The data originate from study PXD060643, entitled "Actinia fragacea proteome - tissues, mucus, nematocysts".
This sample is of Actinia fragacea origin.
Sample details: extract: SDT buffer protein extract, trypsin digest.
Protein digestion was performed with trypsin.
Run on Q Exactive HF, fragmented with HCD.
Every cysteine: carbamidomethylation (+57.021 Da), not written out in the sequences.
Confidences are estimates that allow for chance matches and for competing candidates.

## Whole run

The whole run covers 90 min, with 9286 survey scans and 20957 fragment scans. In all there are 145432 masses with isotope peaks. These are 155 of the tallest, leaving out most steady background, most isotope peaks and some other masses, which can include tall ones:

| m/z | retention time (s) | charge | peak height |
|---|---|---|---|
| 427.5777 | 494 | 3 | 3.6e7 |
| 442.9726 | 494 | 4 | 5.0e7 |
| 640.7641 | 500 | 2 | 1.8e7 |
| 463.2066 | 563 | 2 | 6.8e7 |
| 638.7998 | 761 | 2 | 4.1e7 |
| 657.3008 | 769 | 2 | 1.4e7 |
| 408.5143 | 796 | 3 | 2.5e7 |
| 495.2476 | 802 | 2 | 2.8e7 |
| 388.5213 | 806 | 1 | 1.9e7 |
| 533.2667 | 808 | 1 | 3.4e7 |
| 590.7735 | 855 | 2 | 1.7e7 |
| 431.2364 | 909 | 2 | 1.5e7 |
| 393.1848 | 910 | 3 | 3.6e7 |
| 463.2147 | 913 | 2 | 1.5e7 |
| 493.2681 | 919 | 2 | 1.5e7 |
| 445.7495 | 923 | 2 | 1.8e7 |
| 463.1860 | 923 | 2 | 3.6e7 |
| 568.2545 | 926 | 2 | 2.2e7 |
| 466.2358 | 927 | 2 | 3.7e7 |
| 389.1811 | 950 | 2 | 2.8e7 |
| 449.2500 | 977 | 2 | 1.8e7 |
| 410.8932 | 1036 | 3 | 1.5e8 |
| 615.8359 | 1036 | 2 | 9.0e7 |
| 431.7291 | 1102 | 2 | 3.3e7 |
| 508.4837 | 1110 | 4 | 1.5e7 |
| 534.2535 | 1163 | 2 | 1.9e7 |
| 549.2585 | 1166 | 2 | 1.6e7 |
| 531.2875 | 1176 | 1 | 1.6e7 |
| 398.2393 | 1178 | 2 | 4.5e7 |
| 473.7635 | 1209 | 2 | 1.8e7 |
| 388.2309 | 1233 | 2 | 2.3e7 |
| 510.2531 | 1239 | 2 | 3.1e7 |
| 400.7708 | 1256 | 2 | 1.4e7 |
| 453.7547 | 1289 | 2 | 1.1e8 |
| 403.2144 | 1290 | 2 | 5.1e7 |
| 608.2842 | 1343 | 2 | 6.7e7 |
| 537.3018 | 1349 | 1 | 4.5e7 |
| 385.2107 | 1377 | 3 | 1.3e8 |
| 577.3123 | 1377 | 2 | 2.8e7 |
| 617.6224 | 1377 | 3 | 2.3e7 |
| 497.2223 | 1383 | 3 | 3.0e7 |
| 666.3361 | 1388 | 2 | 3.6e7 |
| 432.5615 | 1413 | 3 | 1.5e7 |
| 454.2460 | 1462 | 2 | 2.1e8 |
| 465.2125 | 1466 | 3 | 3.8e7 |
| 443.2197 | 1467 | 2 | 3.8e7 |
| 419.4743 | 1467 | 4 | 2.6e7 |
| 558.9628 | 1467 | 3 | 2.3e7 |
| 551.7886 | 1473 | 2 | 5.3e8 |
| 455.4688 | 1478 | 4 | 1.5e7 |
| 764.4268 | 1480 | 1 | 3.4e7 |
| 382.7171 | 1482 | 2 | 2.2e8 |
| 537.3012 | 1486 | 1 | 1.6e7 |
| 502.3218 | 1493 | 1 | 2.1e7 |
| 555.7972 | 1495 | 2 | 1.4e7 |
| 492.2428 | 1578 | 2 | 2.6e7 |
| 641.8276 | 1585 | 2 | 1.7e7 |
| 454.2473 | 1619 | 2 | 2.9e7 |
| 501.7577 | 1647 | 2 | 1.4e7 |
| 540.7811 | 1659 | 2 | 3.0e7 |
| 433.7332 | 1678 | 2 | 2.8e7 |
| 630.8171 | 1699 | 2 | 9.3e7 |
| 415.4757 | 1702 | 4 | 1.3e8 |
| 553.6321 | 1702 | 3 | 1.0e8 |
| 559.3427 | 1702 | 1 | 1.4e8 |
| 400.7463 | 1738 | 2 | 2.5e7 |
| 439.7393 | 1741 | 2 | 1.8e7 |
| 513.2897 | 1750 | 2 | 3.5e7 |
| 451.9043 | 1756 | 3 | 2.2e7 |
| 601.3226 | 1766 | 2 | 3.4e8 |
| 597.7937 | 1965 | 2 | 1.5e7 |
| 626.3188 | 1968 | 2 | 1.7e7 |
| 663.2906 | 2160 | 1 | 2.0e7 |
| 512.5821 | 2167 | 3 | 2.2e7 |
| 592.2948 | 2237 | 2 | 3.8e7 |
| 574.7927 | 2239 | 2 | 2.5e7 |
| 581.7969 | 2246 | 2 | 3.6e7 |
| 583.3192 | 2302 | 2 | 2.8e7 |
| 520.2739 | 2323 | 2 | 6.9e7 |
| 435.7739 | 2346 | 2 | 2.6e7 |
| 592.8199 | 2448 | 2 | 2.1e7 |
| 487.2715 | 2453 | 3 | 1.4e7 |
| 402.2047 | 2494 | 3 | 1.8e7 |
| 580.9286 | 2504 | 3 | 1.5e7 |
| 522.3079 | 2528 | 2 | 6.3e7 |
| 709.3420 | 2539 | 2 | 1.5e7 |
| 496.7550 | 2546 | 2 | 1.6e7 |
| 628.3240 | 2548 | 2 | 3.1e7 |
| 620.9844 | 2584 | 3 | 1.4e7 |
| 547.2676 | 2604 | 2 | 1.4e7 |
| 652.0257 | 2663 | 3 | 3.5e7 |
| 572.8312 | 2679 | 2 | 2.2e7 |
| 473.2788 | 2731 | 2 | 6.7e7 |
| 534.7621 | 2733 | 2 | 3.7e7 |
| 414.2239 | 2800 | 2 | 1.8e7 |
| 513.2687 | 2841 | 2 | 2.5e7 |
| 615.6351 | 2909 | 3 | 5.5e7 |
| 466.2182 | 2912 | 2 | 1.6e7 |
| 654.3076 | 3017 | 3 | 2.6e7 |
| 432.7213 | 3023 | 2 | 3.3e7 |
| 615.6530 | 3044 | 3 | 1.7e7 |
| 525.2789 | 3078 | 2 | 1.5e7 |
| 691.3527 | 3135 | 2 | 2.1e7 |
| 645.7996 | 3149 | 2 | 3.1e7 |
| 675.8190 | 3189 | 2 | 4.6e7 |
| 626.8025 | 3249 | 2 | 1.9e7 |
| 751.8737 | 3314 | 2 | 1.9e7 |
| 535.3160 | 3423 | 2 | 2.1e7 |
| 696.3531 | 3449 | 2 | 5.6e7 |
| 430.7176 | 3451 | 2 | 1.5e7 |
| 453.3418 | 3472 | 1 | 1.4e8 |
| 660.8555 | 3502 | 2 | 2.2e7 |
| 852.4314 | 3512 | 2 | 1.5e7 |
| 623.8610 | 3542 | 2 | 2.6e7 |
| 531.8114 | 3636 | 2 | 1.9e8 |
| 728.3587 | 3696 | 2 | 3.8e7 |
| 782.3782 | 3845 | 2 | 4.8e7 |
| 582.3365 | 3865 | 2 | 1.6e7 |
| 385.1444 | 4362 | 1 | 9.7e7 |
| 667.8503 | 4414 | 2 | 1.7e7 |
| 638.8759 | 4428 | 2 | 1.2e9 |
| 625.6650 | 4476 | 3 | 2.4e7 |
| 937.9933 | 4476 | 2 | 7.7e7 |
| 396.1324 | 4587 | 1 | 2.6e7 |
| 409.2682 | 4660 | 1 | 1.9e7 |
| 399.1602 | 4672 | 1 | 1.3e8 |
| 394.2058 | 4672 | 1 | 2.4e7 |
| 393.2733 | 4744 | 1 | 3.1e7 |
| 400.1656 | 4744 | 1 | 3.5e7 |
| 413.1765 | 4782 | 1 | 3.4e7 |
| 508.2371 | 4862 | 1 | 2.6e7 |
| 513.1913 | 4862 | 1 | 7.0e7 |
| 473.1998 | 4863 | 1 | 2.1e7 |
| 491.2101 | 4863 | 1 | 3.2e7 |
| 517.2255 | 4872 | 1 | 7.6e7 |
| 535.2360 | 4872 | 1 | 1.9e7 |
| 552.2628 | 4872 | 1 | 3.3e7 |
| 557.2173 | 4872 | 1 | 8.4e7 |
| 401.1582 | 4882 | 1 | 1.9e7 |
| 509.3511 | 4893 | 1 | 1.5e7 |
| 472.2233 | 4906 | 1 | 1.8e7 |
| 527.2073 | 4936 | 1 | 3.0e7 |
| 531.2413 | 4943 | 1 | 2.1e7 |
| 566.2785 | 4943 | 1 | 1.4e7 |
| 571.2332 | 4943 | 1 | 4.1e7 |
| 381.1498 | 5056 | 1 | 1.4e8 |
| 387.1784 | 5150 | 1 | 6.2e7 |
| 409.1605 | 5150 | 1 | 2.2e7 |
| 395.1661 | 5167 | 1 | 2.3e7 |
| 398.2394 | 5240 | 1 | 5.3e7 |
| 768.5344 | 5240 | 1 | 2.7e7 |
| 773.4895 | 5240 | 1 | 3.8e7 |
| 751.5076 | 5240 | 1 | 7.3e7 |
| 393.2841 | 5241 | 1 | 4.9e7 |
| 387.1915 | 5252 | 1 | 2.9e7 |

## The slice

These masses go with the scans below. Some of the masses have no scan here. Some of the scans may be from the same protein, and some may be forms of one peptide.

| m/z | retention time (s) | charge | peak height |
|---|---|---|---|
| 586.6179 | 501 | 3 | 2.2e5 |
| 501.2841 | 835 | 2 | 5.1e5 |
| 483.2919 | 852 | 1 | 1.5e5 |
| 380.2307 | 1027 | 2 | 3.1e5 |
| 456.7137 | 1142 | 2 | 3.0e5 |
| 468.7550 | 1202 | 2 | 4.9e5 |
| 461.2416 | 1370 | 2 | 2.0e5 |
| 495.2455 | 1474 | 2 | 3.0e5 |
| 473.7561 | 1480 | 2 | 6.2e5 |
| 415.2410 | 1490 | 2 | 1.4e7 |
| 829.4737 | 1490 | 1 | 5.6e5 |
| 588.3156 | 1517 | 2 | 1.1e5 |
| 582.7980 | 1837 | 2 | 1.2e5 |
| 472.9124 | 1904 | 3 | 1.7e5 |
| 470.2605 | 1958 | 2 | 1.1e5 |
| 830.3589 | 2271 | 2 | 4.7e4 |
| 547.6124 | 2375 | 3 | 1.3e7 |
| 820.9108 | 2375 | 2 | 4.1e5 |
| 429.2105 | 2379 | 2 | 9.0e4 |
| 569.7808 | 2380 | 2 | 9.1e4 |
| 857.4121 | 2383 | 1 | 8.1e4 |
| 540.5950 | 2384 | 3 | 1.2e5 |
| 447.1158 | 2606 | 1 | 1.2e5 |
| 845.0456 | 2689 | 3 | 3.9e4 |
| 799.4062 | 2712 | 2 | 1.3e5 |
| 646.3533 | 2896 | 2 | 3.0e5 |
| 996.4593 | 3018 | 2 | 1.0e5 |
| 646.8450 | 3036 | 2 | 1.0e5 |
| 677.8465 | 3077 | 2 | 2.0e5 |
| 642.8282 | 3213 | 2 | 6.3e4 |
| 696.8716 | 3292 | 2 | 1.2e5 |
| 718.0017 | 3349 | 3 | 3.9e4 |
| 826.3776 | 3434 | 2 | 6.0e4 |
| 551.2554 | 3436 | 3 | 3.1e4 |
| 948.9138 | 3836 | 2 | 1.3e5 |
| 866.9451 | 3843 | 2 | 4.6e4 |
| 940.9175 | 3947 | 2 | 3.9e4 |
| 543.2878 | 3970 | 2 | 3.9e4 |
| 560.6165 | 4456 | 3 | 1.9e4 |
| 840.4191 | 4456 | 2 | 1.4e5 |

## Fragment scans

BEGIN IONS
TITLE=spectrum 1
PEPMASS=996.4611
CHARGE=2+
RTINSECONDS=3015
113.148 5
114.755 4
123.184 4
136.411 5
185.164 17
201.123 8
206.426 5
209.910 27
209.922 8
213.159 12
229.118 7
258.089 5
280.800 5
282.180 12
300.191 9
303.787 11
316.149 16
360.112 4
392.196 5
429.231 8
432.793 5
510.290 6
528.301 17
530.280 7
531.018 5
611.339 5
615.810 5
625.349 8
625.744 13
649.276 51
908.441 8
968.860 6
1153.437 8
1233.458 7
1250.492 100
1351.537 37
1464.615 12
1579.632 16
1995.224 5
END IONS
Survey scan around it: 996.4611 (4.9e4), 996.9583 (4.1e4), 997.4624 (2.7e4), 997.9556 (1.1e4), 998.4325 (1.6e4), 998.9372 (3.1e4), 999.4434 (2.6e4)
Ion assignments: 392.196 [y(3)]; 649.276 [y(5)]; 1153.437 [y(9)]; 1250.492 [y(10)]; 625.744 [y(10)++]; 1351.537 [y(11)]; 1464.615 [y(12)]; 1579.632 [y(13)]; 213.159 [b(2)]; 300.191 [b(3)]; 528.301 [b(5)]; 1233.458 [y(10)-NH3]; 282.180 [b(3)-H2O]; 510.290 [b(5)-H2O]; 185.164 [a(2)]; 201.123 [internal SL]; 229.118 [internal LD]; 258.089 [internal PC]; 316.149 [internal SLD]; 429.231 [internal SLDI]
First choice: LVSLDITPCSEQPCNMK (99%)

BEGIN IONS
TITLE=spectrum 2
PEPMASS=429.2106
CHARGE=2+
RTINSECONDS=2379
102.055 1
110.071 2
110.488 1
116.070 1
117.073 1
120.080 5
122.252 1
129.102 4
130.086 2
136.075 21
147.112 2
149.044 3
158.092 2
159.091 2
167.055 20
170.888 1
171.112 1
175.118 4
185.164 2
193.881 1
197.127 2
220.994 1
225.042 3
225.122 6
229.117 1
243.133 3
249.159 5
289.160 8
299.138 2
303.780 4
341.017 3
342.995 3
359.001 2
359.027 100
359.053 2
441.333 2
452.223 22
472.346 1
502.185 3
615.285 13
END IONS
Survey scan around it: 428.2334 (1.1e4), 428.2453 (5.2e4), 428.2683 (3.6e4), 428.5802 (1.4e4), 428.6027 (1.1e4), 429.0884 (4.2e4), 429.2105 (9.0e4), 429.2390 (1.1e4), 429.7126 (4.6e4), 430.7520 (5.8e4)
Ion assignments: 175.118 [y(1)]; 289.160 [y(3)]; 452.223 [y(4)]; 615.285 [y(5)]; 243.133 [b(2)]; 158.092 [y(1)-NH3]; 225.122 [b(2)-H2O]; 102.055 [a(1)]; 136.075 [imm(Y)]
First choice: [Acetyl]-SLYYGGR (95%)

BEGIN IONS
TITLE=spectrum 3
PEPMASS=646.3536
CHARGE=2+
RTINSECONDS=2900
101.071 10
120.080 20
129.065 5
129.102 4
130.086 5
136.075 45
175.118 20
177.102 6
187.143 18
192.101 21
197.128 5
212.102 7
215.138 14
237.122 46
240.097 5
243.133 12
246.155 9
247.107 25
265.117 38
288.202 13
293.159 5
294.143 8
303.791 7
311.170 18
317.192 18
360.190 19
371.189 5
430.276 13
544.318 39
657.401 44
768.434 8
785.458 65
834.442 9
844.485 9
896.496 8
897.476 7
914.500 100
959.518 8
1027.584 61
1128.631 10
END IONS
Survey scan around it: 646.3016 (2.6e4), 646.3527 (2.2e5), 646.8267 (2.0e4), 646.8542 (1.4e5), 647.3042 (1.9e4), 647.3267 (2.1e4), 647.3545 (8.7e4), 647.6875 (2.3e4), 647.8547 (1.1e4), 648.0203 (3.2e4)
Ion assignments: 175.118 [y(1)]; 246.155 [y(2)]; 317.192 [y(3)]; 430.276 [y(4)]; 544.318 [y(5)]; 657.401 [y(6)]; 785.458 [y(7)]; 914.500 [y(8)]; 1027.584 [y(9)]; 1128.631 [y(10)]; 265.117 [b(2)]; 768.434 [y(7)-NH3]; 896.496 [y(8)-H2O]; 897.476 [y(8)-NH3]; 247.107 [b(2)-H2O]; 360.190 [b(3)-H2O]; 237.122 [a(2)]; 187.143 [internal TI-CO]; 197.128 [internal TI-H2O]; 215.138 [internal TI]; 243.133 [internal IE]; 371.189 [internal IEQ]; 101.071 [imm(Q)]; 136.075 [imm(Y)]
First choice: YTIEQLNLAAR (99%)

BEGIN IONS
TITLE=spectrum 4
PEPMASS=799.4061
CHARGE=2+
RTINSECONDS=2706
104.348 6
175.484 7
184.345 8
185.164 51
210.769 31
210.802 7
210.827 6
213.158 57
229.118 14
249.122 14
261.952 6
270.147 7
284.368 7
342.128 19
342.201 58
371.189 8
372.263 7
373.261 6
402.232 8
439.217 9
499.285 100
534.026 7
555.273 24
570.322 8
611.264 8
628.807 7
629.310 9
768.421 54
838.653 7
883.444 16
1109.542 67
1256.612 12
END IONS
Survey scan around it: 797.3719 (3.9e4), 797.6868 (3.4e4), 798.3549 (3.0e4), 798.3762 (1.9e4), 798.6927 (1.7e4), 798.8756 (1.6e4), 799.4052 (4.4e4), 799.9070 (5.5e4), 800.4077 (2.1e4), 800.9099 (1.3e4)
Ion assignments: 402.232 [y(4)]; 499.285 [y(5)]; 570.322 [y(6)]; 768.421 [y(8)]; 883.444 [y(9)]; 1109.542 [y(11)]; 555.273 [y(11)++]; 1256.612 [y(12)]; 628.807 [y(12)++]; 213.158 [b(2)]; 342.201 [b(3)]; 185.164 [a(2)]; 229.118 [internal VE]; 342.128 [internal PED]; 611.264 [internal PEDPTA]; 629.310 [y(12)++ 13C]
First choice: LVEFPEDPTAPPSAK (99%)

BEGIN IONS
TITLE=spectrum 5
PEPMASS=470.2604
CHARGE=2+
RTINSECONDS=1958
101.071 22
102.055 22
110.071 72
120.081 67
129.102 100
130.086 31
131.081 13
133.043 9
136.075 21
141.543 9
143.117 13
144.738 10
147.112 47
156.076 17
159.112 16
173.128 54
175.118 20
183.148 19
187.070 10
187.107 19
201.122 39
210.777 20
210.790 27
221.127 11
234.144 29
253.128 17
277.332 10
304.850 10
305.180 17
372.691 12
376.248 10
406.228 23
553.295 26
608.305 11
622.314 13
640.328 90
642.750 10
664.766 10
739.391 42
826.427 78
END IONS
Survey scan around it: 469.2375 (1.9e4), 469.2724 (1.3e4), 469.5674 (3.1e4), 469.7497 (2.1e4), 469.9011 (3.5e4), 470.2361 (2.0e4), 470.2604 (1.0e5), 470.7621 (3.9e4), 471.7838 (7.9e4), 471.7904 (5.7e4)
Ion assignments: 147.112 [y(1)]; 234.144 [y(2)]; 305.180 [y(3)]; 406.228 [y(4)]; 553.295 [y(5)]; 640.328 [y(6)]; 739.391 [y(7)]; 826.427 [y(8)]; 201.122 [b(2)]; 129.102 [y(1)-H2O]; 130.086 [y(1)-NH3]; 622.314 [y(6)-H2O]; 173.128 [a(2)]; 159.112 [internal SV-CO]; 187.107 [internal SV]; 120.081 [imm(F)]
First choice: LSVSFTASK (99%)

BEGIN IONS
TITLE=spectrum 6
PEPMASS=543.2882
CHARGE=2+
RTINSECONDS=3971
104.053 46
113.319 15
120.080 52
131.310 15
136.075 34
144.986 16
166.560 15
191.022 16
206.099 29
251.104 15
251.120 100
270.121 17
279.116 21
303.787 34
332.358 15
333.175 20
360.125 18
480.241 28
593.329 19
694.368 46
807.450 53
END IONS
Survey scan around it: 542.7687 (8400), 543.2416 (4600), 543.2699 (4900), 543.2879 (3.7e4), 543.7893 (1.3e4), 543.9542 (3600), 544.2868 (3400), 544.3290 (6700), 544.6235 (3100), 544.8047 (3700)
Ion assignments: 333.175 [y(3)]; 480.241 [y(4)]; 593.329 [y(5)]; 694.368 [y(6)]; 807.450 [y(7)]; 279.116 [b(2)]; 251.120 [a(2)]; 104.053 [imm(M)]; 120.080 [imm(F)]
First choice: MFLTLFGEK (99%)

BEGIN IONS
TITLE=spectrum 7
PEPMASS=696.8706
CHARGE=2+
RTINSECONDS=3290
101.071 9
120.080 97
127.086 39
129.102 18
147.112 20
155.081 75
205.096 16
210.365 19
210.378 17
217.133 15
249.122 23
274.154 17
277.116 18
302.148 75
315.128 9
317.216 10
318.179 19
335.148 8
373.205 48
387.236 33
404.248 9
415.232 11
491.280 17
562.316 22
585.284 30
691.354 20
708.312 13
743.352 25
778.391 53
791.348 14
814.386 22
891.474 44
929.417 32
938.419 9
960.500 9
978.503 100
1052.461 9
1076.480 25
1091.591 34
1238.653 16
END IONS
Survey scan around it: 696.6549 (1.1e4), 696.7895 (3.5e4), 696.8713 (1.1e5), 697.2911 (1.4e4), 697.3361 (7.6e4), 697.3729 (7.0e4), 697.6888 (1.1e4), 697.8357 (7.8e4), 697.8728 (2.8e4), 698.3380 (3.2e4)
Ion assignments: 147.112 [y(1)]; 317.216 [y(3)]; 404.248 [y(4)]; 491.280 [y(5)]; 562.316 [y(6)]; 691.354 [y(7)]; 778.391 [y(8)]; 891.474 [y(9)]; 978.503 [y(10)]; 1091.591 [y(11)]; 1238.653 [y(12)]; 155.081 [b(2)]; 302.148 [b(3)]; 415.232 [b(4)]; 129.102 [y(1)-H2O]; 960.500 [y(10)-H2O]; 127.086 [a(2)]; 274.154 [a(3)]; 387.236 [a(4)]; 120.080 [imm(F)]
First choice: GPFLSLSEASSGLK (99%)

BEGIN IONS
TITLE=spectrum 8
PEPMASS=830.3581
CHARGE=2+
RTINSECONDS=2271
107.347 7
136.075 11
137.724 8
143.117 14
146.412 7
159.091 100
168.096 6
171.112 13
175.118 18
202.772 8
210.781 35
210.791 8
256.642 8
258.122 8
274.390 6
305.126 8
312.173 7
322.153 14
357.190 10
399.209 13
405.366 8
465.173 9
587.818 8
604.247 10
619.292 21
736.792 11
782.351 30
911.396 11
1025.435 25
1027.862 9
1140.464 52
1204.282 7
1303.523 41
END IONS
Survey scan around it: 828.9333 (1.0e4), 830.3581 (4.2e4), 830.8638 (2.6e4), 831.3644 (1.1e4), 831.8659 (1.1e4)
Ion assignments: 175.118 [y(1)]; 312.173 [y(2)]; 399.209 [y(3)]; 619.292 [y(5)]; 782.351 [y(6)]; 911.396 [y(7)]; 1025.435 [y(8)]; 1140.464 [y(9)]; 1303.523 [y(10)]; 171.112 [b(2)]; 357.190 [b(3)]; 736.792 [y(11)-NH3++]; 143.117 [a(2)]; 258.122 [internal AW]; 465.173 [internal WYD]; 136.075 [imm(Y)]; 159.091 [imm(W)]
First choice: VAWYDNEYGYSHR (99%)

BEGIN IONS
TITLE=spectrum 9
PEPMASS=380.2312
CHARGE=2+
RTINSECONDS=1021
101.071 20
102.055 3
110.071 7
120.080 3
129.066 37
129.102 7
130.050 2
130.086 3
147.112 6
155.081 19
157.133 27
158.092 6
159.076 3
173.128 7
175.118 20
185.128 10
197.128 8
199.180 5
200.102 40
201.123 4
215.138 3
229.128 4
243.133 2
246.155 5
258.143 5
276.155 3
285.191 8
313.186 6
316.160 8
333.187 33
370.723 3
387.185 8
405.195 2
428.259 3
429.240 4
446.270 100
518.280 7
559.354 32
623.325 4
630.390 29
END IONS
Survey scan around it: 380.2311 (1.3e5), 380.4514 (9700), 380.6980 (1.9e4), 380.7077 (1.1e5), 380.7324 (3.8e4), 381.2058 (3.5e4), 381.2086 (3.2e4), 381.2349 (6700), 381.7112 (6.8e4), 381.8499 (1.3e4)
Ion assignments: 175.118 [y(1)]; 246.155 [y(2)]; 333.187 [y(3)]; 446.270 [y(4)]; 559.354 [y(5)]; 630.390 [y(6)]; 129.066 [b(2)]; 200.102 [b(3)]; 313.186 [b(4)]; 158.092 [y(1)-NH3]; 229.128 [y(2)-NH3]; 316.160 [y(3)-NH3]; 428.259 [y(4)-H2O]; 429.240 [y(4)-NH3]; 101.071 [a(2)]; 285.191 [a(4)]; 370.723 [precursor-H2O++]; 157.133 [internal AI-CO]; 159.076 [internal SA]; 173.128 [internal IS-CO]; 185.128 [internal AI]; 201.123 [internal IS]
First choice: GAAIISAR picked at isotope +1 (99%)

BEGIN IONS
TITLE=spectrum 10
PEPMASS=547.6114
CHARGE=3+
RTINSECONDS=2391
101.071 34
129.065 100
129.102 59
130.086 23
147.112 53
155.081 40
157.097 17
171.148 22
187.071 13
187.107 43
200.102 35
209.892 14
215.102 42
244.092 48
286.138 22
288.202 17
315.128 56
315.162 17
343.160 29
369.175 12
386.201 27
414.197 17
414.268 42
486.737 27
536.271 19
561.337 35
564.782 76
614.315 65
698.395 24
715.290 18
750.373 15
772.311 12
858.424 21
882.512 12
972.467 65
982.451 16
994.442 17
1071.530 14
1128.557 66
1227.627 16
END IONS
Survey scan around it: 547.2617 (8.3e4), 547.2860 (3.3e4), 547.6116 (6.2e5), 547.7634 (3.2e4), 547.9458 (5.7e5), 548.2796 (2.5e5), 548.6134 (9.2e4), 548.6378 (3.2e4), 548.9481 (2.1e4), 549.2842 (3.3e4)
Ion assignments: 147.112 [y(1)]; 414.268 [y(4)]; 561.337 [y(5)]; 698.395 [y(6)]; 858.424 [y(7)]; 972.467 [y(8)]; 486.737 [y(8)++]; 1071.530 [y(9)]; 536.271 [y(9)++]; 1128.557 [y(10)]; 564.782 [y(10)++]; 1227.627 [y(11)]; 614.315 [y(11)++]; 129.065 [b(2)]; 200.102 [b(3)]; 315.128 [b(4)]; 414.197 [b(5)]; 129.102 [y(1)-H2O]; 130.086 [y(1)-NH3]; 101.071 [a(2)]; 386.201 [a(5)]; 155.081 [internal GP]; 157.097 [internal VG]; 187.071 [internal AD]; 187.107 [internal DV-CO]; 215.102 [internal DV]; 244.092 [internal GAD]; 286.138 [internal ADV]; 343.160 [internal GADV]
First choice: AGADVVGVNCHFGPIK (99%)

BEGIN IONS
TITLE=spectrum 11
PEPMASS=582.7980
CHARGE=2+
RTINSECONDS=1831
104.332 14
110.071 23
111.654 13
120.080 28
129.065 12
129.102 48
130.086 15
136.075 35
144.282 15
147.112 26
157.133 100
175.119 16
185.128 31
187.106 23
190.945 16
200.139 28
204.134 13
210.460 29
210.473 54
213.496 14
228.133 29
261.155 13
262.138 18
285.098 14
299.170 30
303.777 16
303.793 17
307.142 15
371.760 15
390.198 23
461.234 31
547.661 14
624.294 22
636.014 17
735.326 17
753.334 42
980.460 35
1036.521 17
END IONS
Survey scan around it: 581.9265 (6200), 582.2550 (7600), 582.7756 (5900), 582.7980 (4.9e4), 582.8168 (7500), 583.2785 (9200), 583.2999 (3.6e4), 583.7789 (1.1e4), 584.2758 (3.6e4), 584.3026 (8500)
Ion assignments: 147.112 [y(1)]; 262.138 [y(2)]; 390.198 [y(3)]; 461.234 [y(4)]; 624.294 [y(5)]; 753.334 [y(6)]; 980.460 [y(8)]; 185.128 [b(2)]; 299.170 [b(3)]; 129.102 [y(1)-H2O]; 130.086 [y(1)-NH3]; 735.326 [y(6)-H2O]; 157.133 [a(2)]; 200.139 [internal LN-CO]; 228.133 [internal LN]; 136.075 [imm(Y)]
First choice: ALNIEYAQDK (99%)

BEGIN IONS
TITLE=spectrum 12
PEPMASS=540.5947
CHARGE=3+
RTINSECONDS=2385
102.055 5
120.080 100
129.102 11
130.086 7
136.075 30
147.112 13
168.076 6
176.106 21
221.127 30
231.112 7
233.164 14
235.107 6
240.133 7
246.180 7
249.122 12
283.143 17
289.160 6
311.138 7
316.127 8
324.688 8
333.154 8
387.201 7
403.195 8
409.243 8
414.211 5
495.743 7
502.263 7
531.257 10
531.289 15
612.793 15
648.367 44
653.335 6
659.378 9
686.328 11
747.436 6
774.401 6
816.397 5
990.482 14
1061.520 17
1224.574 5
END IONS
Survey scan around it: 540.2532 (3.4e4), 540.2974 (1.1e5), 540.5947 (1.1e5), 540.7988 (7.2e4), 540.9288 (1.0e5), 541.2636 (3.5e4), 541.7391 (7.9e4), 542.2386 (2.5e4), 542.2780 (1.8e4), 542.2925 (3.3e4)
Ion assignments: 289.160 [y(2)]; 531.289 [y(4)]; 659.378 [y(5)]; 774.401 [y(6)]; 990.482 [y(8)]; 495.743 [y(8)++]; 1061.520 [y(9)]; 531.257 [y(9)++]; 1224.574 [y(10)]; 612.793 [y(10)++]; 686.328 [y(11)++]; 249.122 [b(2)]; 231.112 [b(2)-H2O]; 221.127 [a(2)]; 235.107 [internal YA]; 283.143 [internal FY-CO]; 311.138 [internal FY]; 102.055 [imm(E)]; 120.080 [imm(F)]; 136.075 [imm(Y)]
First choice: FTFYASEDKLENR (99%)

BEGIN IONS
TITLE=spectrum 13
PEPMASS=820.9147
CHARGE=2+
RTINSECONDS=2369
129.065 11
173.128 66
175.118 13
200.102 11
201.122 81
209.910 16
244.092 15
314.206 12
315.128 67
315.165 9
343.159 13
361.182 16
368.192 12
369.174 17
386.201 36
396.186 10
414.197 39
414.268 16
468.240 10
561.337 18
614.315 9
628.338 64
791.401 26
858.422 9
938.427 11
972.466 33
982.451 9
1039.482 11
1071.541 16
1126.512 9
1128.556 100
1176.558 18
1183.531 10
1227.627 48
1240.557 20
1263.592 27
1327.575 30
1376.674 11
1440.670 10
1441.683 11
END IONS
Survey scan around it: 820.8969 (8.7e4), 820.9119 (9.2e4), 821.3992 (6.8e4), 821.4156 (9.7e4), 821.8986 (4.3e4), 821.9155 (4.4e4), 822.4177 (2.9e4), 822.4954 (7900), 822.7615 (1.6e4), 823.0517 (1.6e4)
Same neutral mass as scan 10, at another charge and at about the same time. Recurring here: that scan's y(4), y(5), y(7), y(8), y(9), y(10), y(11) and y(11)++.
Ion assignments: 414.268 [y(4)]; 561.337 [y(5)]; 858.422 [y(7)]; 972.466 [y(8)]; 1071.541 [y(9)]; 1128.556 [y(10)]; 1227.627 [y(11)]; 614.315 [y(11)++]; 129.065 [b(2)]; 200.102 [b(3)]; 315.128 [b(4)]; 414.197 [b(5)]; 396.186 [b(5)-H2O]; 386.201 [a(5)]; 244.092 [internal GAD]; 343.159 [internal GADV]
First choice: AGADVVGVNCHFGPIK (99%)

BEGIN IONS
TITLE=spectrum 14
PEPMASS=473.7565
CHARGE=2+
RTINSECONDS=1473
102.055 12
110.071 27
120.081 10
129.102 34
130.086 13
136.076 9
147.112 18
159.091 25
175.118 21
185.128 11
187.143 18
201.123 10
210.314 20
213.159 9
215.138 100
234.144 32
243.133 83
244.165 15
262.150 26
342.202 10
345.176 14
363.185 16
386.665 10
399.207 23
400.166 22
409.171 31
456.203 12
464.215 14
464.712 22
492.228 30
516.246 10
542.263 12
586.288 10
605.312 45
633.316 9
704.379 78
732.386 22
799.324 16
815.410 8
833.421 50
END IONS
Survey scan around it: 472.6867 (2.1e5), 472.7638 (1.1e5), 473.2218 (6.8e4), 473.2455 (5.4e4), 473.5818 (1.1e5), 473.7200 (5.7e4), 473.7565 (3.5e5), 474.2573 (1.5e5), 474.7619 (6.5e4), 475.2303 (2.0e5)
Ion assignments: 147.112 [y(1)]; 234.144 [y(2)]; 363.185 [y(3)]; 492.228 [y(4)]; 605.312 [y(5)]; 704.379 [y(6)]; 833.421 [y(7)]; 243.133 [b(2)]; 342.202 [b(3)]; 129.102 [y(1)-H2O]; 130.086 [y(1)-NH3]; 345.176 [y(3)-H2O]; 815.410 [y(7)-H2O]; 215.138 [a(2)]; 213.159 [internal VL]; 102.055 [imm(E)]
First choice: IEVLEESK (99%)

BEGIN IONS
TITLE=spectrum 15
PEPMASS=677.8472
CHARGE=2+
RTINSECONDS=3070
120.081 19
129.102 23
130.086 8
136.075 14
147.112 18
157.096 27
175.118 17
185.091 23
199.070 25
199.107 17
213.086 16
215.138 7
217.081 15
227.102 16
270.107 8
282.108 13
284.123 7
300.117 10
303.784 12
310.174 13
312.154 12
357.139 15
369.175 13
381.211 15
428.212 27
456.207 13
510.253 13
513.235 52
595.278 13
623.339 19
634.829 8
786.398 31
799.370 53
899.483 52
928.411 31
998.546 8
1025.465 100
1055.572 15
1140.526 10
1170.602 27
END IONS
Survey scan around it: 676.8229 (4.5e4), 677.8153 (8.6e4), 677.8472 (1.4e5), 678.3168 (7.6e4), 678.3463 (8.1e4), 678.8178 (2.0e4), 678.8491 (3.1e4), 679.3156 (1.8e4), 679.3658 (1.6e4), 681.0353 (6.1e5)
Ion assignments: 147.112 [y(1)]; 310.174 [y(2)]; 381.211 [y(3)]; 510.253 [y(4)]; 623.339 [y(5)]; 786.398 [y(6)]; 899.483 [y(7)]; 998.546 [y(8)]; 1055.572 [y(9)]; 1170.602 [y(10)]; 185.091 [b(2)]; 300.117 [b(3)]; 357.139 [b(4)]; 456.207 [b(5)]; 129.102 [y(1)-H2O]; 130.086 [y(1)-NH3]; 282.108 [b(3)-H2O]; 157.096 [a(2)]; 428.212 [a(5)]; 270.107 [internal PDG]; 369.175 [internal PDGV]; 136.075 [imm(Y)]
First choice: SPDGVLYIEAYK (99%)

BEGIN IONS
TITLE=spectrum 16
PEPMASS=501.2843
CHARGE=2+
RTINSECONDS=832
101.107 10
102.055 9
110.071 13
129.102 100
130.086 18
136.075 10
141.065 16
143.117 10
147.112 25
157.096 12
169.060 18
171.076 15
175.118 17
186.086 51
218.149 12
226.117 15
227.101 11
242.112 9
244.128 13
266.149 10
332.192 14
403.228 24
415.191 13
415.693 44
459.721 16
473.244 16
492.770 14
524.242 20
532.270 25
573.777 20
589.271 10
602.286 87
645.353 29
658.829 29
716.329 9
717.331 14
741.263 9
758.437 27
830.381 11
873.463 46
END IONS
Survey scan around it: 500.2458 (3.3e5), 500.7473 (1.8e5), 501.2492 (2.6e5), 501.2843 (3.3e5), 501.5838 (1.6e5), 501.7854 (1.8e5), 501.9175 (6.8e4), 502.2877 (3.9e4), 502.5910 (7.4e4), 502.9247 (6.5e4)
Ion assignments: 147.112 [y(1)]; 218.149 [y(2)]; 332.192 [y(3)]; 403.228 [y(4)]; 532.270 [y(5)]; 645.353 [y(6)]; 758.437 [y(7)]; 873.463 [y(8)]; 244.128 [b(2)]; 129.102 [y(1)-H2O]; 130.086 [y(1)-NH3]; 226.117 [b(2)-H2O]; 227.101 [b(2)-NH3]; 101.107 [a(1)]; 492.770 [precursor-NH3++]; 102.055 [imm(E)]
First choice: KDLLEANAK (99%)

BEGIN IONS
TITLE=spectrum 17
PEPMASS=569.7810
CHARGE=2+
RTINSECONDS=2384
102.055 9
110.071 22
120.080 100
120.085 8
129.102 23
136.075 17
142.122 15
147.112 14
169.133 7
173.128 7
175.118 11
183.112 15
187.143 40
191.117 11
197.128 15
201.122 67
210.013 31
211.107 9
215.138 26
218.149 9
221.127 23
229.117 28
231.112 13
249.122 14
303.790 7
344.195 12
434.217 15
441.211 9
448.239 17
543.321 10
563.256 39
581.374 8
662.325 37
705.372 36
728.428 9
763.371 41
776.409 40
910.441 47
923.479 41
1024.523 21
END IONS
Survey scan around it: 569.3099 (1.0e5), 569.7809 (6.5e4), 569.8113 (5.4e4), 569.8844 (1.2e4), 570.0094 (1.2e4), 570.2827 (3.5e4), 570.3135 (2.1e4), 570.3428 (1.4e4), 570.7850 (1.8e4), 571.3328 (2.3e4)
Ion assignments: 175.118 [y(1)]; 434.217 [y(4)]; 563.256 [y(5)]; 662.325 [y(6)]; 763.371 [y(7)]; 910.441 [y(8)]; 229.117 [b(2)]; 211.107 [b(2)-H2O]; 102.055 [a(1)]; 201.122 [a(2)]; 221.127 [internal FT-CO]; 231.112 [internal FT-H2O]; 249.122 [internal FT]; 120.080 [imm(F)]
First choice: EVFTVEAGMR (98%)

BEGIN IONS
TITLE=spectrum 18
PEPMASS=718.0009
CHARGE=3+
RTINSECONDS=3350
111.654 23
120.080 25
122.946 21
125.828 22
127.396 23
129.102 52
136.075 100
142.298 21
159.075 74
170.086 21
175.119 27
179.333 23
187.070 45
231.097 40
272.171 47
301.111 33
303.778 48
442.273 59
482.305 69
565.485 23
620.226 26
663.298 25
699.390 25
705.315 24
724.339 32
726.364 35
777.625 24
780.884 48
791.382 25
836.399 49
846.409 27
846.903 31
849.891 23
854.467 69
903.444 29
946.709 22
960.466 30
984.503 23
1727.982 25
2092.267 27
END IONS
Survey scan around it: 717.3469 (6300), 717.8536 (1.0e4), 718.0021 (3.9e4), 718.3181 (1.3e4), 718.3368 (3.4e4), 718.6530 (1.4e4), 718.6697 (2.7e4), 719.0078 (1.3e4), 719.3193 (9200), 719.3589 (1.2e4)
Ion assignments: none
First choice: unknown

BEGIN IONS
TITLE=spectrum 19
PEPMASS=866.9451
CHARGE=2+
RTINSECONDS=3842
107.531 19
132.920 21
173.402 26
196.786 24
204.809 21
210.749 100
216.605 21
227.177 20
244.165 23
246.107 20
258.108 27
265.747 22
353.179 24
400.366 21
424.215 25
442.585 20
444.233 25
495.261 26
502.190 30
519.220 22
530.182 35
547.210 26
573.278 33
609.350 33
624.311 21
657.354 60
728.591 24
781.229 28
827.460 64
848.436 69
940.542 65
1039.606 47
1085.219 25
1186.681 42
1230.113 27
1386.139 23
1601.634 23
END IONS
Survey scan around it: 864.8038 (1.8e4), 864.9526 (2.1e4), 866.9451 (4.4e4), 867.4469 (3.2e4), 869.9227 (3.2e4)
Ion assignments: 244.165 [y(2)]; 657.354 [y(7)]; 827.460 [y(9)]; 940.542 [y(10)]; 1039.606 [y(11)]; 1186.681 [y(12)]; 547.210 [b(5)]; 530.182 [b(5)-NH3]; 519.220 [a(5)]
First choice: GPDNYFVLGLPTGGTPK (90%)

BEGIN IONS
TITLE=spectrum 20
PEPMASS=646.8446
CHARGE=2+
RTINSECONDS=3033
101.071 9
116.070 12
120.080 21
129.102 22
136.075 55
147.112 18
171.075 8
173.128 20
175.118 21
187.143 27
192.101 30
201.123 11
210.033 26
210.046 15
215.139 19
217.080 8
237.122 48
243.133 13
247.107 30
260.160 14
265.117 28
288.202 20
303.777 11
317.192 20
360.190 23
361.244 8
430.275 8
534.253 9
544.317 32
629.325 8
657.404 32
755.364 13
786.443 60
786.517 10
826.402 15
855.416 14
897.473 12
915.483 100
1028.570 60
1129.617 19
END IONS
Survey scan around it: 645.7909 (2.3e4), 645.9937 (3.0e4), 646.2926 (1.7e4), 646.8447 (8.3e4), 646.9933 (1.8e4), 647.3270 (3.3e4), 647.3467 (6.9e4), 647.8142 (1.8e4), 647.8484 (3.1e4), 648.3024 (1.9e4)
Against scan 3, this peptide measures about 0.98 Da heavier. Recurring here: that scan's b(2), y(1), y(3), y(4), y(5) and y(6). Moved by the same mass: that scan's y(7) to 786.443, y(8) to 915.483, y(9) to 1028.570, y(10) to 1129.617.
Ion assignments: 175.118 [y(1)]; 317.192 [y(3)]; 430.275 [y(4)]; 544.317 [y(5)]; 657.404 [y(6)]; 786.443 [y(7)]; 915.483 [y(8)]; 1028.570 [y(9)]; 1129.617 [y(10)]; 265.117 [b(2)]; 897.473 [y(8)-H2O]; 247.107 [b(2)-H2O]; 360.190 [b(3)-H2O]; 237.122 [a(2)]; 187.143 [internal TI-CO]; 215.139 [internal TI]; 243.133 [internal IE]; 136.075 [imm(Y)]
First choice: YTIEQ[Deamidated]LNLAAR (99%)

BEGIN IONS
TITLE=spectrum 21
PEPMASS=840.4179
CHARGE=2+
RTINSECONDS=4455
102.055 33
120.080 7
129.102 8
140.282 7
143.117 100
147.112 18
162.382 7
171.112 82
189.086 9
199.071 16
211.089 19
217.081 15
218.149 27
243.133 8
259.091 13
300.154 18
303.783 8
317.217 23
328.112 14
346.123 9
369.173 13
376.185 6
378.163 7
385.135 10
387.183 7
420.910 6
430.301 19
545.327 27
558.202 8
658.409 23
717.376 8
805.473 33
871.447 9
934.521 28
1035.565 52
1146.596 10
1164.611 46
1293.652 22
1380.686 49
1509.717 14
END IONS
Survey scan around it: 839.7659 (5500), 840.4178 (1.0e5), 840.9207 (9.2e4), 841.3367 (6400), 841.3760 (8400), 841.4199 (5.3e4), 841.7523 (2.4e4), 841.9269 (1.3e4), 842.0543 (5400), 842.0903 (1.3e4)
Ion assignments: 147.112 [y(1)]; 218.149 [y(2)]; 317.217 [y(3)]; 430.301 [y(4)]; 545.327 [y(5)]; 658.409 [y(6)]; 805.473 [y(7)]; 934.521 [y(8)]; 1035.565 [y(9)]; 1164.611 [y(10)]; 1293.652 [y(11)]; 1380.686 [y(12)]; 1509.717 [y(13)]; 171.112 [b(2)]; 300.154 [b(3)]; 387.183 [b(4)]; 129.102 [y(1)-H2O]; 1146.596 [y(10)-H2O]; 369.173 [b(4)-H2O]; 143.117 [a(2)]; 189.086 [internal ES-CO]; 199.071 [internal ES-H2O]; 217.081 [internal ES]; 243.133 [internal LE]; 259.091 [internal EE]; 328.112 [internal ESE-H2O]; 346.123 [internal ESE]; 376.185 [internal FLD]; 378.163 [internal TEF]; 102.055 [imm(E)]; 120.080 [imm(F)]
First choice: GLESEETEFLDLVAK (99%)

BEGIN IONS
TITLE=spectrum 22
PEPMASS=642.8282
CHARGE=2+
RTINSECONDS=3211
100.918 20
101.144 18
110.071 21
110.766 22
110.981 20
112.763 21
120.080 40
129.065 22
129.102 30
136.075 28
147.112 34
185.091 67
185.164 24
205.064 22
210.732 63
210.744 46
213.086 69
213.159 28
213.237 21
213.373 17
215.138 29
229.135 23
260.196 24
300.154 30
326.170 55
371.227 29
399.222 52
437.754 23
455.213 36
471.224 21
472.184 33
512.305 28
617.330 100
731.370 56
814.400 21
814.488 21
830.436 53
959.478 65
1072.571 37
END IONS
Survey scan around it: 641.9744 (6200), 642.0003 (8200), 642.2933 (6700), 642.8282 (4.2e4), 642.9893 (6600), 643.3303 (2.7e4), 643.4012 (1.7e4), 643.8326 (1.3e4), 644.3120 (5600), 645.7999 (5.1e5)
Ion assignments: 147.112 [y(1)]; 260.196 [y(2)]; 617.330 [y(5)]; 731.370 [y(6)]; 830.436 [y(7)]; 959.478 [y(8)]; 1072.571 [y(9)]; 213.086 [b(2)]; 326.170 [b(3)]; 455.213 [b(4)]; 129.102 [y(1)-H2O]; 371.227 [y(3)-H2O]; 185.091 [a(2)]; 471.224 [internal PMEI]; 472.184 [internal NPME]
First choice: DPLEVNPMEIK (99%)

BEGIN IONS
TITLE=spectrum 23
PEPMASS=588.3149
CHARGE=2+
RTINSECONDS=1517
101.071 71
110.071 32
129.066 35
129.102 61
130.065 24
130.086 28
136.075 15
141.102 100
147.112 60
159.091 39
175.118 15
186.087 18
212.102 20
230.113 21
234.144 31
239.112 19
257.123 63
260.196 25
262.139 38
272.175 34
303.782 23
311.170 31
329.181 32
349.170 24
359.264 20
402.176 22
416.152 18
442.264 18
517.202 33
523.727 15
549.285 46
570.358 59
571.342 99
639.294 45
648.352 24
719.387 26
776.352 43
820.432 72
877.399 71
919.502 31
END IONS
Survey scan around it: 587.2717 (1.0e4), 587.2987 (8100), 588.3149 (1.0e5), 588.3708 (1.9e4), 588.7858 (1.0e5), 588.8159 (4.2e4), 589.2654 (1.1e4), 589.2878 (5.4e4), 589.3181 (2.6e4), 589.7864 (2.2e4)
Ion assignments: 147.112 [y(1)]; 234.144 [y(2)]; 349.170 [y(3)]; 549.285 [y(5)]; 648.352 [y(6)]; 719.387 [y(7)]; 820.432 [y(8)]; 919.502 [y(9)]; 129.066 [b(2)]; 257.123 [b(3)]; 129.102 [y(1)-H2O]; 130.086 [y(1)-NH3]; 239.112 [b(3)-H2O]; 101.071 [a(2)]; 311.170 [internal QVT-H2O]; 329.181 [internal QVT]
First choice: AGQVTAVSLDSK (99%)

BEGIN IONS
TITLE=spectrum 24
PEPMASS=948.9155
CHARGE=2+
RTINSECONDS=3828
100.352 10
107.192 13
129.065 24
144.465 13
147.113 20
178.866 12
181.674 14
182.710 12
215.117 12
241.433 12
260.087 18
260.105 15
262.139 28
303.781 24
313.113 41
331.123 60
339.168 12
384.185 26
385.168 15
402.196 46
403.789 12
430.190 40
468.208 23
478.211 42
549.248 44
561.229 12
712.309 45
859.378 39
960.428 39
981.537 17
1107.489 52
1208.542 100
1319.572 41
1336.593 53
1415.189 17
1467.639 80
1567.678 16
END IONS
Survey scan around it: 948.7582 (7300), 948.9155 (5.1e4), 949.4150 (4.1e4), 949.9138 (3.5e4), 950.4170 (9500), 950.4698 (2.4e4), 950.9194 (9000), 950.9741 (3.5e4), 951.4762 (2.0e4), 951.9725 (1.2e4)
Ion assignments: 147.113 [y(1)]; 262.139 [y(2)]; 478.211 [y(4)]; 549.248 [y(5)]; 712.309 [y(6)]; 859.378 [y(7)]; 960.428 [y(8)]; 1107.489 [y(9)]; 1208.542 [y(10)]; 1336.593 [y(11)]; 129.065 [b(2)]; 561.229 [b(6)]; 1319.572 [y(11)-NH3]
First choice: AGADVM[Oxidation]QTFTFYASEDK (99%)

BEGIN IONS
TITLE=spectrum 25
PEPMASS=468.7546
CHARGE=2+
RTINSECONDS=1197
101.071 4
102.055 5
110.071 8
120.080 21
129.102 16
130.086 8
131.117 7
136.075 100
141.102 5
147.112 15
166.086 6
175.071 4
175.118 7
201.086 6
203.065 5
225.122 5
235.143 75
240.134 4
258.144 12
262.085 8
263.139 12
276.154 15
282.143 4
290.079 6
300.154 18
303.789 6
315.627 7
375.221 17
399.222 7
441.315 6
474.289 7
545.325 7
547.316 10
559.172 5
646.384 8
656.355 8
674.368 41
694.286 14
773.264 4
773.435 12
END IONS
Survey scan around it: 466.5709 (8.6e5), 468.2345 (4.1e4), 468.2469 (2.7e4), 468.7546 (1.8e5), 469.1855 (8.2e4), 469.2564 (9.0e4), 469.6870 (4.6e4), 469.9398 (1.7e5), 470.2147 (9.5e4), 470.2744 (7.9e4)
Ion assignments: 147.112 [y(1)]; 276.154 [y(2)]; 375.221 [y(3)]; 474.289 [y(4)]; 545.325 [y(5)]; 674.368 [y(6)]; 773.435 [y(7)]; 263.139 [b(2)]; 129.102 [y(1)-H2O]; 130.086 [y(1)-NH3]; 258.144 [y(2)-H2O]; 656.355 [y(6)-H2O]; 235.143 [a(2)]; 201.086 [internal EA]; 282.143 [internal VEA-H2O]; 300.154 [internal VEA]; 399.222 [internal VEAV]; 102.055 [imm(E)]; 136.075 [imm(Y)]
First choice: YVEAVVEK (99%)

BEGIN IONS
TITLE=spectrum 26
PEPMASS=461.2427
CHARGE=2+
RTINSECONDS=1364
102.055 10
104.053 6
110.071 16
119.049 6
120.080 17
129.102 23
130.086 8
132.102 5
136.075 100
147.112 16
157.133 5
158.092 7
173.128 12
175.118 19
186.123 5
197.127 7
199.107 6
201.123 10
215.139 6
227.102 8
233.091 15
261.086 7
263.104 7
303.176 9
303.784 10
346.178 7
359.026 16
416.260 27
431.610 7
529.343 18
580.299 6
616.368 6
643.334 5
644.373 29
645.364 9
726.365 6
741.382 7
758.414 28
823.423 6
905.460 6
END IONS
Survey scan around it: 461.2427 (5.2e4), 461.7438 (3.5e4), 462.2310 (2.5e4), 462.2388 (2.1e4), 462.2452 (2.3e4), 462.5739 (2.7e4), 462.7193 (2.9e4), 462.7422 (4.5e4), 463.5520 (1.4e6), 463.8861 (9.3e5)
Ion assignments: 175.118 [y(1)]; 303.176 [y(2)]; 416.260 [y(3)]; 529.343 [y(4)]; 644.373 [y(5)]; 758.414 [y(6)]; 158.092 [y(1)-NH3]; 741.382 [y(6)-NH3]; 261.086 [b(2)-NH3]; 136.075 [imm(Y)]
First choice: YNDIIQR (99%)

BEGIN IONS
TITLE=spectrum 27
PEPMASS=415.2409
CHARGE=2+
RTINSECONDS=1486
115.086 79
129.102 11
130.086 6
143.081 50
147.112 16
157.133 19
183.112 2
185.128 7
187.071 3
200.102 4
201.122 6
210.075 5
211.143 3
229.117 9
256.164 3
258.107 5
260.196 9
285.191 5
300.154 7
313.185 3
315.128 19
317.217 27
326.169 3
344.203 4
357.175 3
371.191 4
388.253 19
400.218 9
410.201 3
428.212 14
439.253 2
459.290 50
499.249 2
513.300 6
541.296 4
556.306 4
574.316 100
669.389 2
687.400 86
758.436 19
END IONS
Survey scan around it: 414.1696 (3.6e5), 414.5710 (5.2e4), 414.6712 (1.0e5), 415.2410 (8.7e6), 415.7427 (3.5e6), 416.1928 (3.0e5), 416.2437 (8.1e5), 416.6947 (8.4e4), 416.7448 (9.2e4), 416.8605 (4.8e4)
Ion assignments: 147.112 [y(1)]; 260.196 [y(2)]; 317.217 [y(3)]; 388.253 [y(4)]; 459.290 [y(5)]; 574.316 [y(6)]; 687.400 [y(7)]; 344.203 [y(7)++]; 758.436 [y(8)]; 143.081 [b(2)]; 256.164 [b(3)]; 371.191 [b(4)]; 129.102 [y(1)-H2O]; 130.086 [y(1)-NH3]; 556.306 [y(6)-H2O]; 669.389 [y(7)-H2O]; 115.086 [a(2)]; 157.133 [internal AL-CO]; 185.128 [internal AL]; 187.071 [internal DA]; 200.102 [internal AAG]; 201.122 [internal LD-CO]; 229.117 [internal LD]; 258.107 [internal DAA]; 300.154 [internal ALD]; 313.185 [internal AAGL]; 315.128 [internal DAAG]
First choice: AALDAAGLK (99%)

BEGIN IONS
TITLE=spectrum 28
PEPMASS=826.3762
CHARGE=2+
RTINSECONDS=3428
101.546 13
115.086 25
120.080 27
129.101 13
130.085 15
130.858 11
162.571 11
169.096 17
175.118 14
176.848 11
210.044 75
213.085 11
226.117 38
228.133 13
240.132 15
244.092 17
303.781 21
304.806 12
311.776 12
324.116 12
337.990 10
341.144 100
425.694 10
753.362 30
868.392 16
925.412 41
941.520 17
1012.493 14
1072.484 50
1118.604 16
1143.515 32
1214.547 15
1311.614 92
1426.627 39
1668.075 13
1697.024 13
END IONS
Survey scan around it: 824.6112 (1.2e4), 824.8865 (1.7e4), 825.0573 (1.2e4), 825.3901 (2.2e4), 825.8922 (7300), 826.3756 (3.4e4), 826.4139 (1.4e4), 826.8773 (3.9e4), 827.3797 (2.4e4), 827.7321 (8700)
Ion assignments: 175.118 [y(1)]; 753.362 [y(7)]; 868.392 [y(8)]; 925.412 [y(9)]; 1072.484 [y(10)]; 1143.515 [y(11)]; 1214.547 [y(12)]; 1311.614 [y(13)]; 1426.627 [y(14)]; 226.117 [b(2)]; 341.144 [b(3)]; 425.694 [y(8)-H2O++]; 324.116 [b(3)-NH3]; 169.096 [internal PA]; 213.085 [internal DP]; 240.132 [internal PAA]; 244.092 [internal QD]; 120.080 [imm(F)]
First choice: PQDPAAFGDSFAAMAR (99%)

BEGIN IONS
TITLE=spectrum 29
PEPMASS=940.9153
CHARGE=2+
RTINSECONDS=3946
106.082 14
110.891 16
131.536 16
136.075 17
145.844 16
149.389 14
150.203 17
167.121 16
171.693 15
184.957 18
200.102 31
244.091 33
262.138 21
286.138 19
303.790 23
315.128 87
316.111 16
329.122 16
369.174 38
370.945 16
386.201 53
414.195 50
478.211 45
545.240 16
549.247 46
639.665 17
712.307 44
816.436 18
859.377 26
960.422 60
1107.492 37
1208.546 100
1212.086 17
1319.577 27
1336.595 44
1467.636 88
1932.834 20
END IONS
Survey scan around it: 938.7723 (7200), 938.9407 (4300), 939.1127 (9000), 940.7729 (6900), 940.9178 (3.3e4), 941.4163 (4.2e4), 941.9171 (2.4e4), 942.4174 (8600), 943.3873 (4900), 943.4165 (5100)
Against scan 24, this peptide measures about 16.00 Da lighter. The peaks in common include scan 24's y(4), y(5), y(6), y(7), y(8), y(9), y(10) and y(11). Moved by the same mass: that scan's b(6) to 545.240.
Ion assignments: 262.138 [y(2)]; 478.211 [y(4)]; 549.247 [y(5)]; 712.307 [y(6)]; 859.377 [y(7)]; 960.422 [y(8)]; 1107.492 [y(9)]; 1208.546 [y(10)]; 1336.595 [y(11)]; 1467.636 [y(12)]; 200.102 [b(3)]; 315.128 [b(4)]; 414.195 [b(5)]; 545.240 [b(6)]; 1319.577 [y(11)-NH3]; 386.201 [a(5)]; 244.091 [internal GAD]; 286.138 [internal ADV]; 136.075 [imm(Y)]
First choice: AGADVMQTFTFYASEDK (90%)

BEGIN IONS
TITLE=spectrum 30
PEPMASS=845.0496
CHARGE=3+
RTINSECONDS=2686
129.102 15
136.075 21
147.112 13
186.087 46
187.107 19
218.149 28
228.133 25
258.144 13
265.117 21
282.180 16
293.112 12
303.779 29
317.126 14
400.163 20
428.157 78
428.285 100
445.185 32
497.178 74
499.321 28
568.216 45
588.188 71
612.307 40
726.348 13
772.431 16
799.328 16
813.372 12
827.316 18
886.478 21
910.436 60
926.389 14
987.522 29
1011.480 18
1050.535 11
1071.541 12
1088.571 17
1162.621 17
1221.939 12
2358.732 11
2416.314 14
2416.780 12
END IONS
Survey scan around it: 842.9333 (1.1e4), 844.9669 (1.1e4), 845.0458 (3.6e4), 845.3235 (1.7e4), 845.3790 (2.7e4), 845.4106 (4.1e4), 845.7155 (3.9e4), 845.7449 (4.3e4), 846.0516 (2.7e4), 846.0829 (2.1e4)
Ion assignments: 147.112 [y(1)]; 218.149 [y(2)]; 428.285 [y(4)]; 499.321 [y(5)]; 772.431 [y(7)]; 886.478 [y(8)]; 987.522 [y(9)]; 1088.571 [y(10)]; 293.112 [b(2)]; 827.316 [b(7)]; 926.389 [b(8)]; 129.102 [y(1)-H2O]; 1071.541 [y(10)-NH3]; 265.117 [a(2)]; 799.328 [a(7)]; 282.180 [internal LAP]; 136.075 [imm(Y)]
First choice: YESSM[Oxidation]NVVSNASCTTNCLAPIAK (99%)

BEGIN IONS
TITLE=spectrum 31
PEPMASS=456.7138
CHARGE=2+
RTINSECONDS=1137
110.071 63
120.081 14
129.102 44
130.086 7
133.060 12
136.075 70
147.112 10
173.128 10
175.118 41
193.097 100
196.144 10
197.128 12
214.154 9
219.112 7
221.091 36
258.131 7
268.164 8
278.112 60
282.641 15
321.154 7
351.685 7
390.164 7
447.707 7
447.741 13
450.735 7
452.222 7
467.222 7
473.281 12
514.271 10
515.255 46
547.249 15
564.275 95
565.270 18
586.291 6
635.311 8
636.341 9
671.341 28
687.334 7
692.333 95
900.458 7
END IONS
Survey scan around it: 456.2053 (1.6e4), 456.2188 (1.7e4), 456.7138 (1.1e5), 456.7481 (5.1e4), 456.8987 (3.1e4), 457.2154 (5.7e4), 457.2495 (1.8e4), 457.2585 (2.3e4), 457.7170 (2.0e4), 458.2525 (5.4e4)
Ion assignments: 175.118 [y(1)]; 467.222 [y(3)]; 564.275 [y(4)]; 282.641 [y(4)++]; 635.311 [y(5)]; 692.333 [y(6)]; 221.091 [b(2)]; 278.112 [b(3)]; 547.249 [y(4)-NH3]; 193.097 [a(2)]; 447.707 [precursor-H2O++]; 390.164 [internal PYE]; 136.075 [imm(Y)]
First choice: GYGAPYER (99%)

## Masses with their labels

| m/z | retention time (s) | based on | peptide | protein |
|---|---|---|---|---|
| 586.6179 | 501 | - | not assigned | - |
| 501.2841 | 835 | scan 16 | KDLLEANAK | Malate dehydrogenase (A0A6P8HEL0) |
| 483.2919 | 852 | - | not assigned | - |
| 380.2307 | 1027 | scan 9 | GAAIISAR picked at isotope +1 | Malate dehydrogenase (A0A6P8HEL0) |
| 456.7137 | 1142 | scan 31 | GYGAPYER | RNA-binding motif protein, X chromosome-like (A0A6P8I4P2) |
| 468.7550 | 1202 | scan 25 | YVEAVVEK | a variant or close relative of Uncharacterized protein LOC116301762 (A0A6P8IJX0) |
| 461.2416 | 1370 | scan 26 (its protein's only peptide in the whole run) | YNDIIQR | Glyoxylate reductase/hydroxypyruvate reductase (A0A6P8H3Z9) (rests on one peptide) |
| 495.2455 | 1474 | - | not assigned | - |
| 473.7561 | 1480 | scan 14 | IEVLEESK | Tubulin-specific chaperone A (A0A6P8J110) |
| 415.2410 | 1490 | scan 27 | AALDAAGLK | Betaine--homocysteine S-methyltransferase 1-like (A0A6P8HSE7) |
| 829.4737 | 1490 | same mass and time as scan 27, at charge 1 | AALDAAGLK | Betaine--homocysteine S-methyltransferase 1-like (A0A6P8HSE7) |
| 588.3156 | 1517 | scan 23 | AGQVTAVSLDSK | Peptidyl-glycine alpha-amidating monooxygenase B-like isoform X1 (A0A6P8HEP5) |
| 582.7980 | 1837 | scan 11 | ALNIEYAQDK | RNA-binding motif protein, X chromosome-like (A0A6P8I4P2) |
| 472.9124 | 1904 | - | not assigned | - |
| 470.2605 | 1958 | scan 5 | LSVSFTASK | Lysosomal alpha-glucosidase-like (A0A6P8J4W8) |
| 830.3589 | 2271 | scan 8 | VAWYDNEYGYSHR | Glyceraldehyde-3-phosphate dehydrogenase (A0A6P8I9T7) |
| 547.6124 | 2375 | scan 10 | AGADVVGVNCHFGPIK | Betaine--homocysteine S-methyltransferase 1-like (A0A6P8HSE7) |
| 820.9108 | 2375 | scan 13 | AGADVVGVNCHFGPIK | Betaine--homocysteine S-methyltransferase 1-like (A0A6P8HSE7) |
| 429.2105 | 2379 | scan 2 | [Acetyl]-SLYYGGR | Uncharacterized protein LOC116301762 (A0A6P8IJX0) |
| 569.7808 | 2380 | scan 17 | EVFTVEAGMR | Collagen alpha-1(XII) chain-like (A0A6P8IFA0) |
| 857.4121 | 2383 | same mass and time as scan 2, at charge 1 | [Acetyl]-SLYYGGR | Uncharacterized protein LOC116301762 (A0A6P8IJX0) |
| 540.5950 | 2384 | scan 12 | FTFYASEDKLENR | Betaine--homocysteine S-methyltransferase 1-like (A0A6P8HSE7) |
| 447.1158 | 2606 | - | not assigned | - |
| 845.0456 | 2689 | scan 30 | YESSM[Oxidation]NVVSNASCTTNCLAPIAK | Glyceraldehyde-3-phosphate dehydrogenase (A0A6P8I9T7) |
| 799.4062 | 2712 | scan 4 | LVEFPEDPTAPPSAK | Glucosamine-6-phosphate isomerase (A0A6P8J7L0) |
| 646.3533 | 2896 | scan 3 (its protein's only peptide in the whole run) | YTIEQLNLAAR | Uncharacterized protein LOC116296003 (A0A6P8I4J0) (rests on one peptide) |
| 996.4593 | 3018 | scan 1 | LVSLDITPCSEQPCNMK | NPC intracellular cholesterol transporter 2-like (A0A6P8IYL3) |
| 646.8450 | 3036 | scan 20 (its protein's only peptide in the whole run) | YTIEQ[Deamidated]LNLAAR | Uncharacterized protein LOC116296003 (A0A6P8I4J0) (rests on one peptide) |
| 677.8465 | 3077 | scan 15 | SPDGVLYIEAYK | Protein lethal(2)essential for life-like (A0A6P8I5Z7) |
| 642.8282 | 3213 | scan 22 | DPLEVNPMEIK | Uncharacterized protein LOC116301762 (A0A6P8IJX0) |
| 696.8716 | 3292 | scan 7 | GPFLSLSEASSGLK | Collagen alpha-1(XII) chain-like (A0A6P8IFA0) |
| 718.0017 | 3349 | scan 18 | not assigned | - |
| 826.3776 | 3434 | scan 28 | PQDPAAFGDSFAAMAR | Lysosomal alpha-glucosidase-like (A0A6P8J4W8) |
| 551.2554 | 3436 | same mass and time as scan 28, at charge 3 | PQDPAAFGDSFAAMAR | Lysosomal alpha-glucosidase-like (A0A6P8J4W8) |
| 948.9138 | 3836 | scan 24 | AGADVM[Oxidation]QTFTFYASEDK | Betaine--homocysteine S-methyltransferase 1-like (A0A6P8HSE7) |
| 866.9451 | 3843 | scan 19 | GPDNYFVLGLPTGGTPK | Glucosamine-6-phosphate isomerase (A0A6P8J7L0) |
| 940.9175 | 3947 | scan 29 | AGADVMQTFTFYASEDK | Betaine--homocysteine S-methyltransferase 1-like (A0A6P8HSE7) |
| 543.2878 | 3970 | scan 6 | MFLTLFGEK | Myosin regulatory light polypeptide 9-like (A0A6P8ILE7) |
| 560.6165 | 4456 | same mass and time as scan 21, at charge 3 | GLESEETEFLDLVAK | PSME3-interacting protein-like isoform X1 (A0A6P8HYM3) |
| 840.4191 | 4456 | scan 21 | GLESEETEFLDLVAK | PSME3-interacting protein-like isoform X1 (A0A6P8HYM3) |

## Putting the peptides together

- Scans 2, 22 and 25: 3 peptides of Uncharacterized protein LOC116301762 (LOC116301762, A0A6P8IJX0, Actinia tenebrosa) or of its close relatives.
- Scans 4 and 19: 2 peptides of Glucosamine-6-phosphate isomerase (LOC116307094, A0A6P8J7L0, Actinia tenebrosa). These scans cover residues 30-46 and 265-279 of its 290 residues.
- Scans 5 and 28: 2 peptides of Lysosomal alpha-glucosidase-like (LOC116308764, A0A6P8J4W8, Actinia tenebrosa). These scans cover residues 642-657 and 824-832 of its 905 residues.
- Scans 7 and 17: 2 peptides of Collagen alpha-1(XII) chain-like (LOC116300634, A0A6P8IFA0, Actinia tenebrosa). These scans cover residues 126-135 and 155-168 of its 216 residues.
- Scans 8 and 30: 2 peptides of Glyceraldehyde-3-phosphate dehydrogenase (LOC116300146, A0A6P8I9T7, Actinia tenebrosa). These scans cover residues 139-161 and 311-323 of its 335 residues.
- Scans 9 and 16: 2 peptides of Malate dehydrogenase (LOC116288374, A0A6P8HEL0, Actinia tenebrosa). These scans cover residues 99-107 and 231-238 of its 333 residues.
- Scans 10, 12, 13, 24, 27 and 29: 4 peptides of Betaine--homocysteine S-methyltransferase 1-like (LOC116294619, A0A6P8HSE7, Actinia tenebrosa). These scans cover residues 60-80, 202-217 and 227-235 of its 404 residues.
- Scans 11 and 31: 2 peptides of RNA-binding motif protein, X chromosome-like (LOC116299044, A0A6P8I4P2, Actinia tenebrosa). These scans cover residues 81-90 and 277-284 of its 304 residues.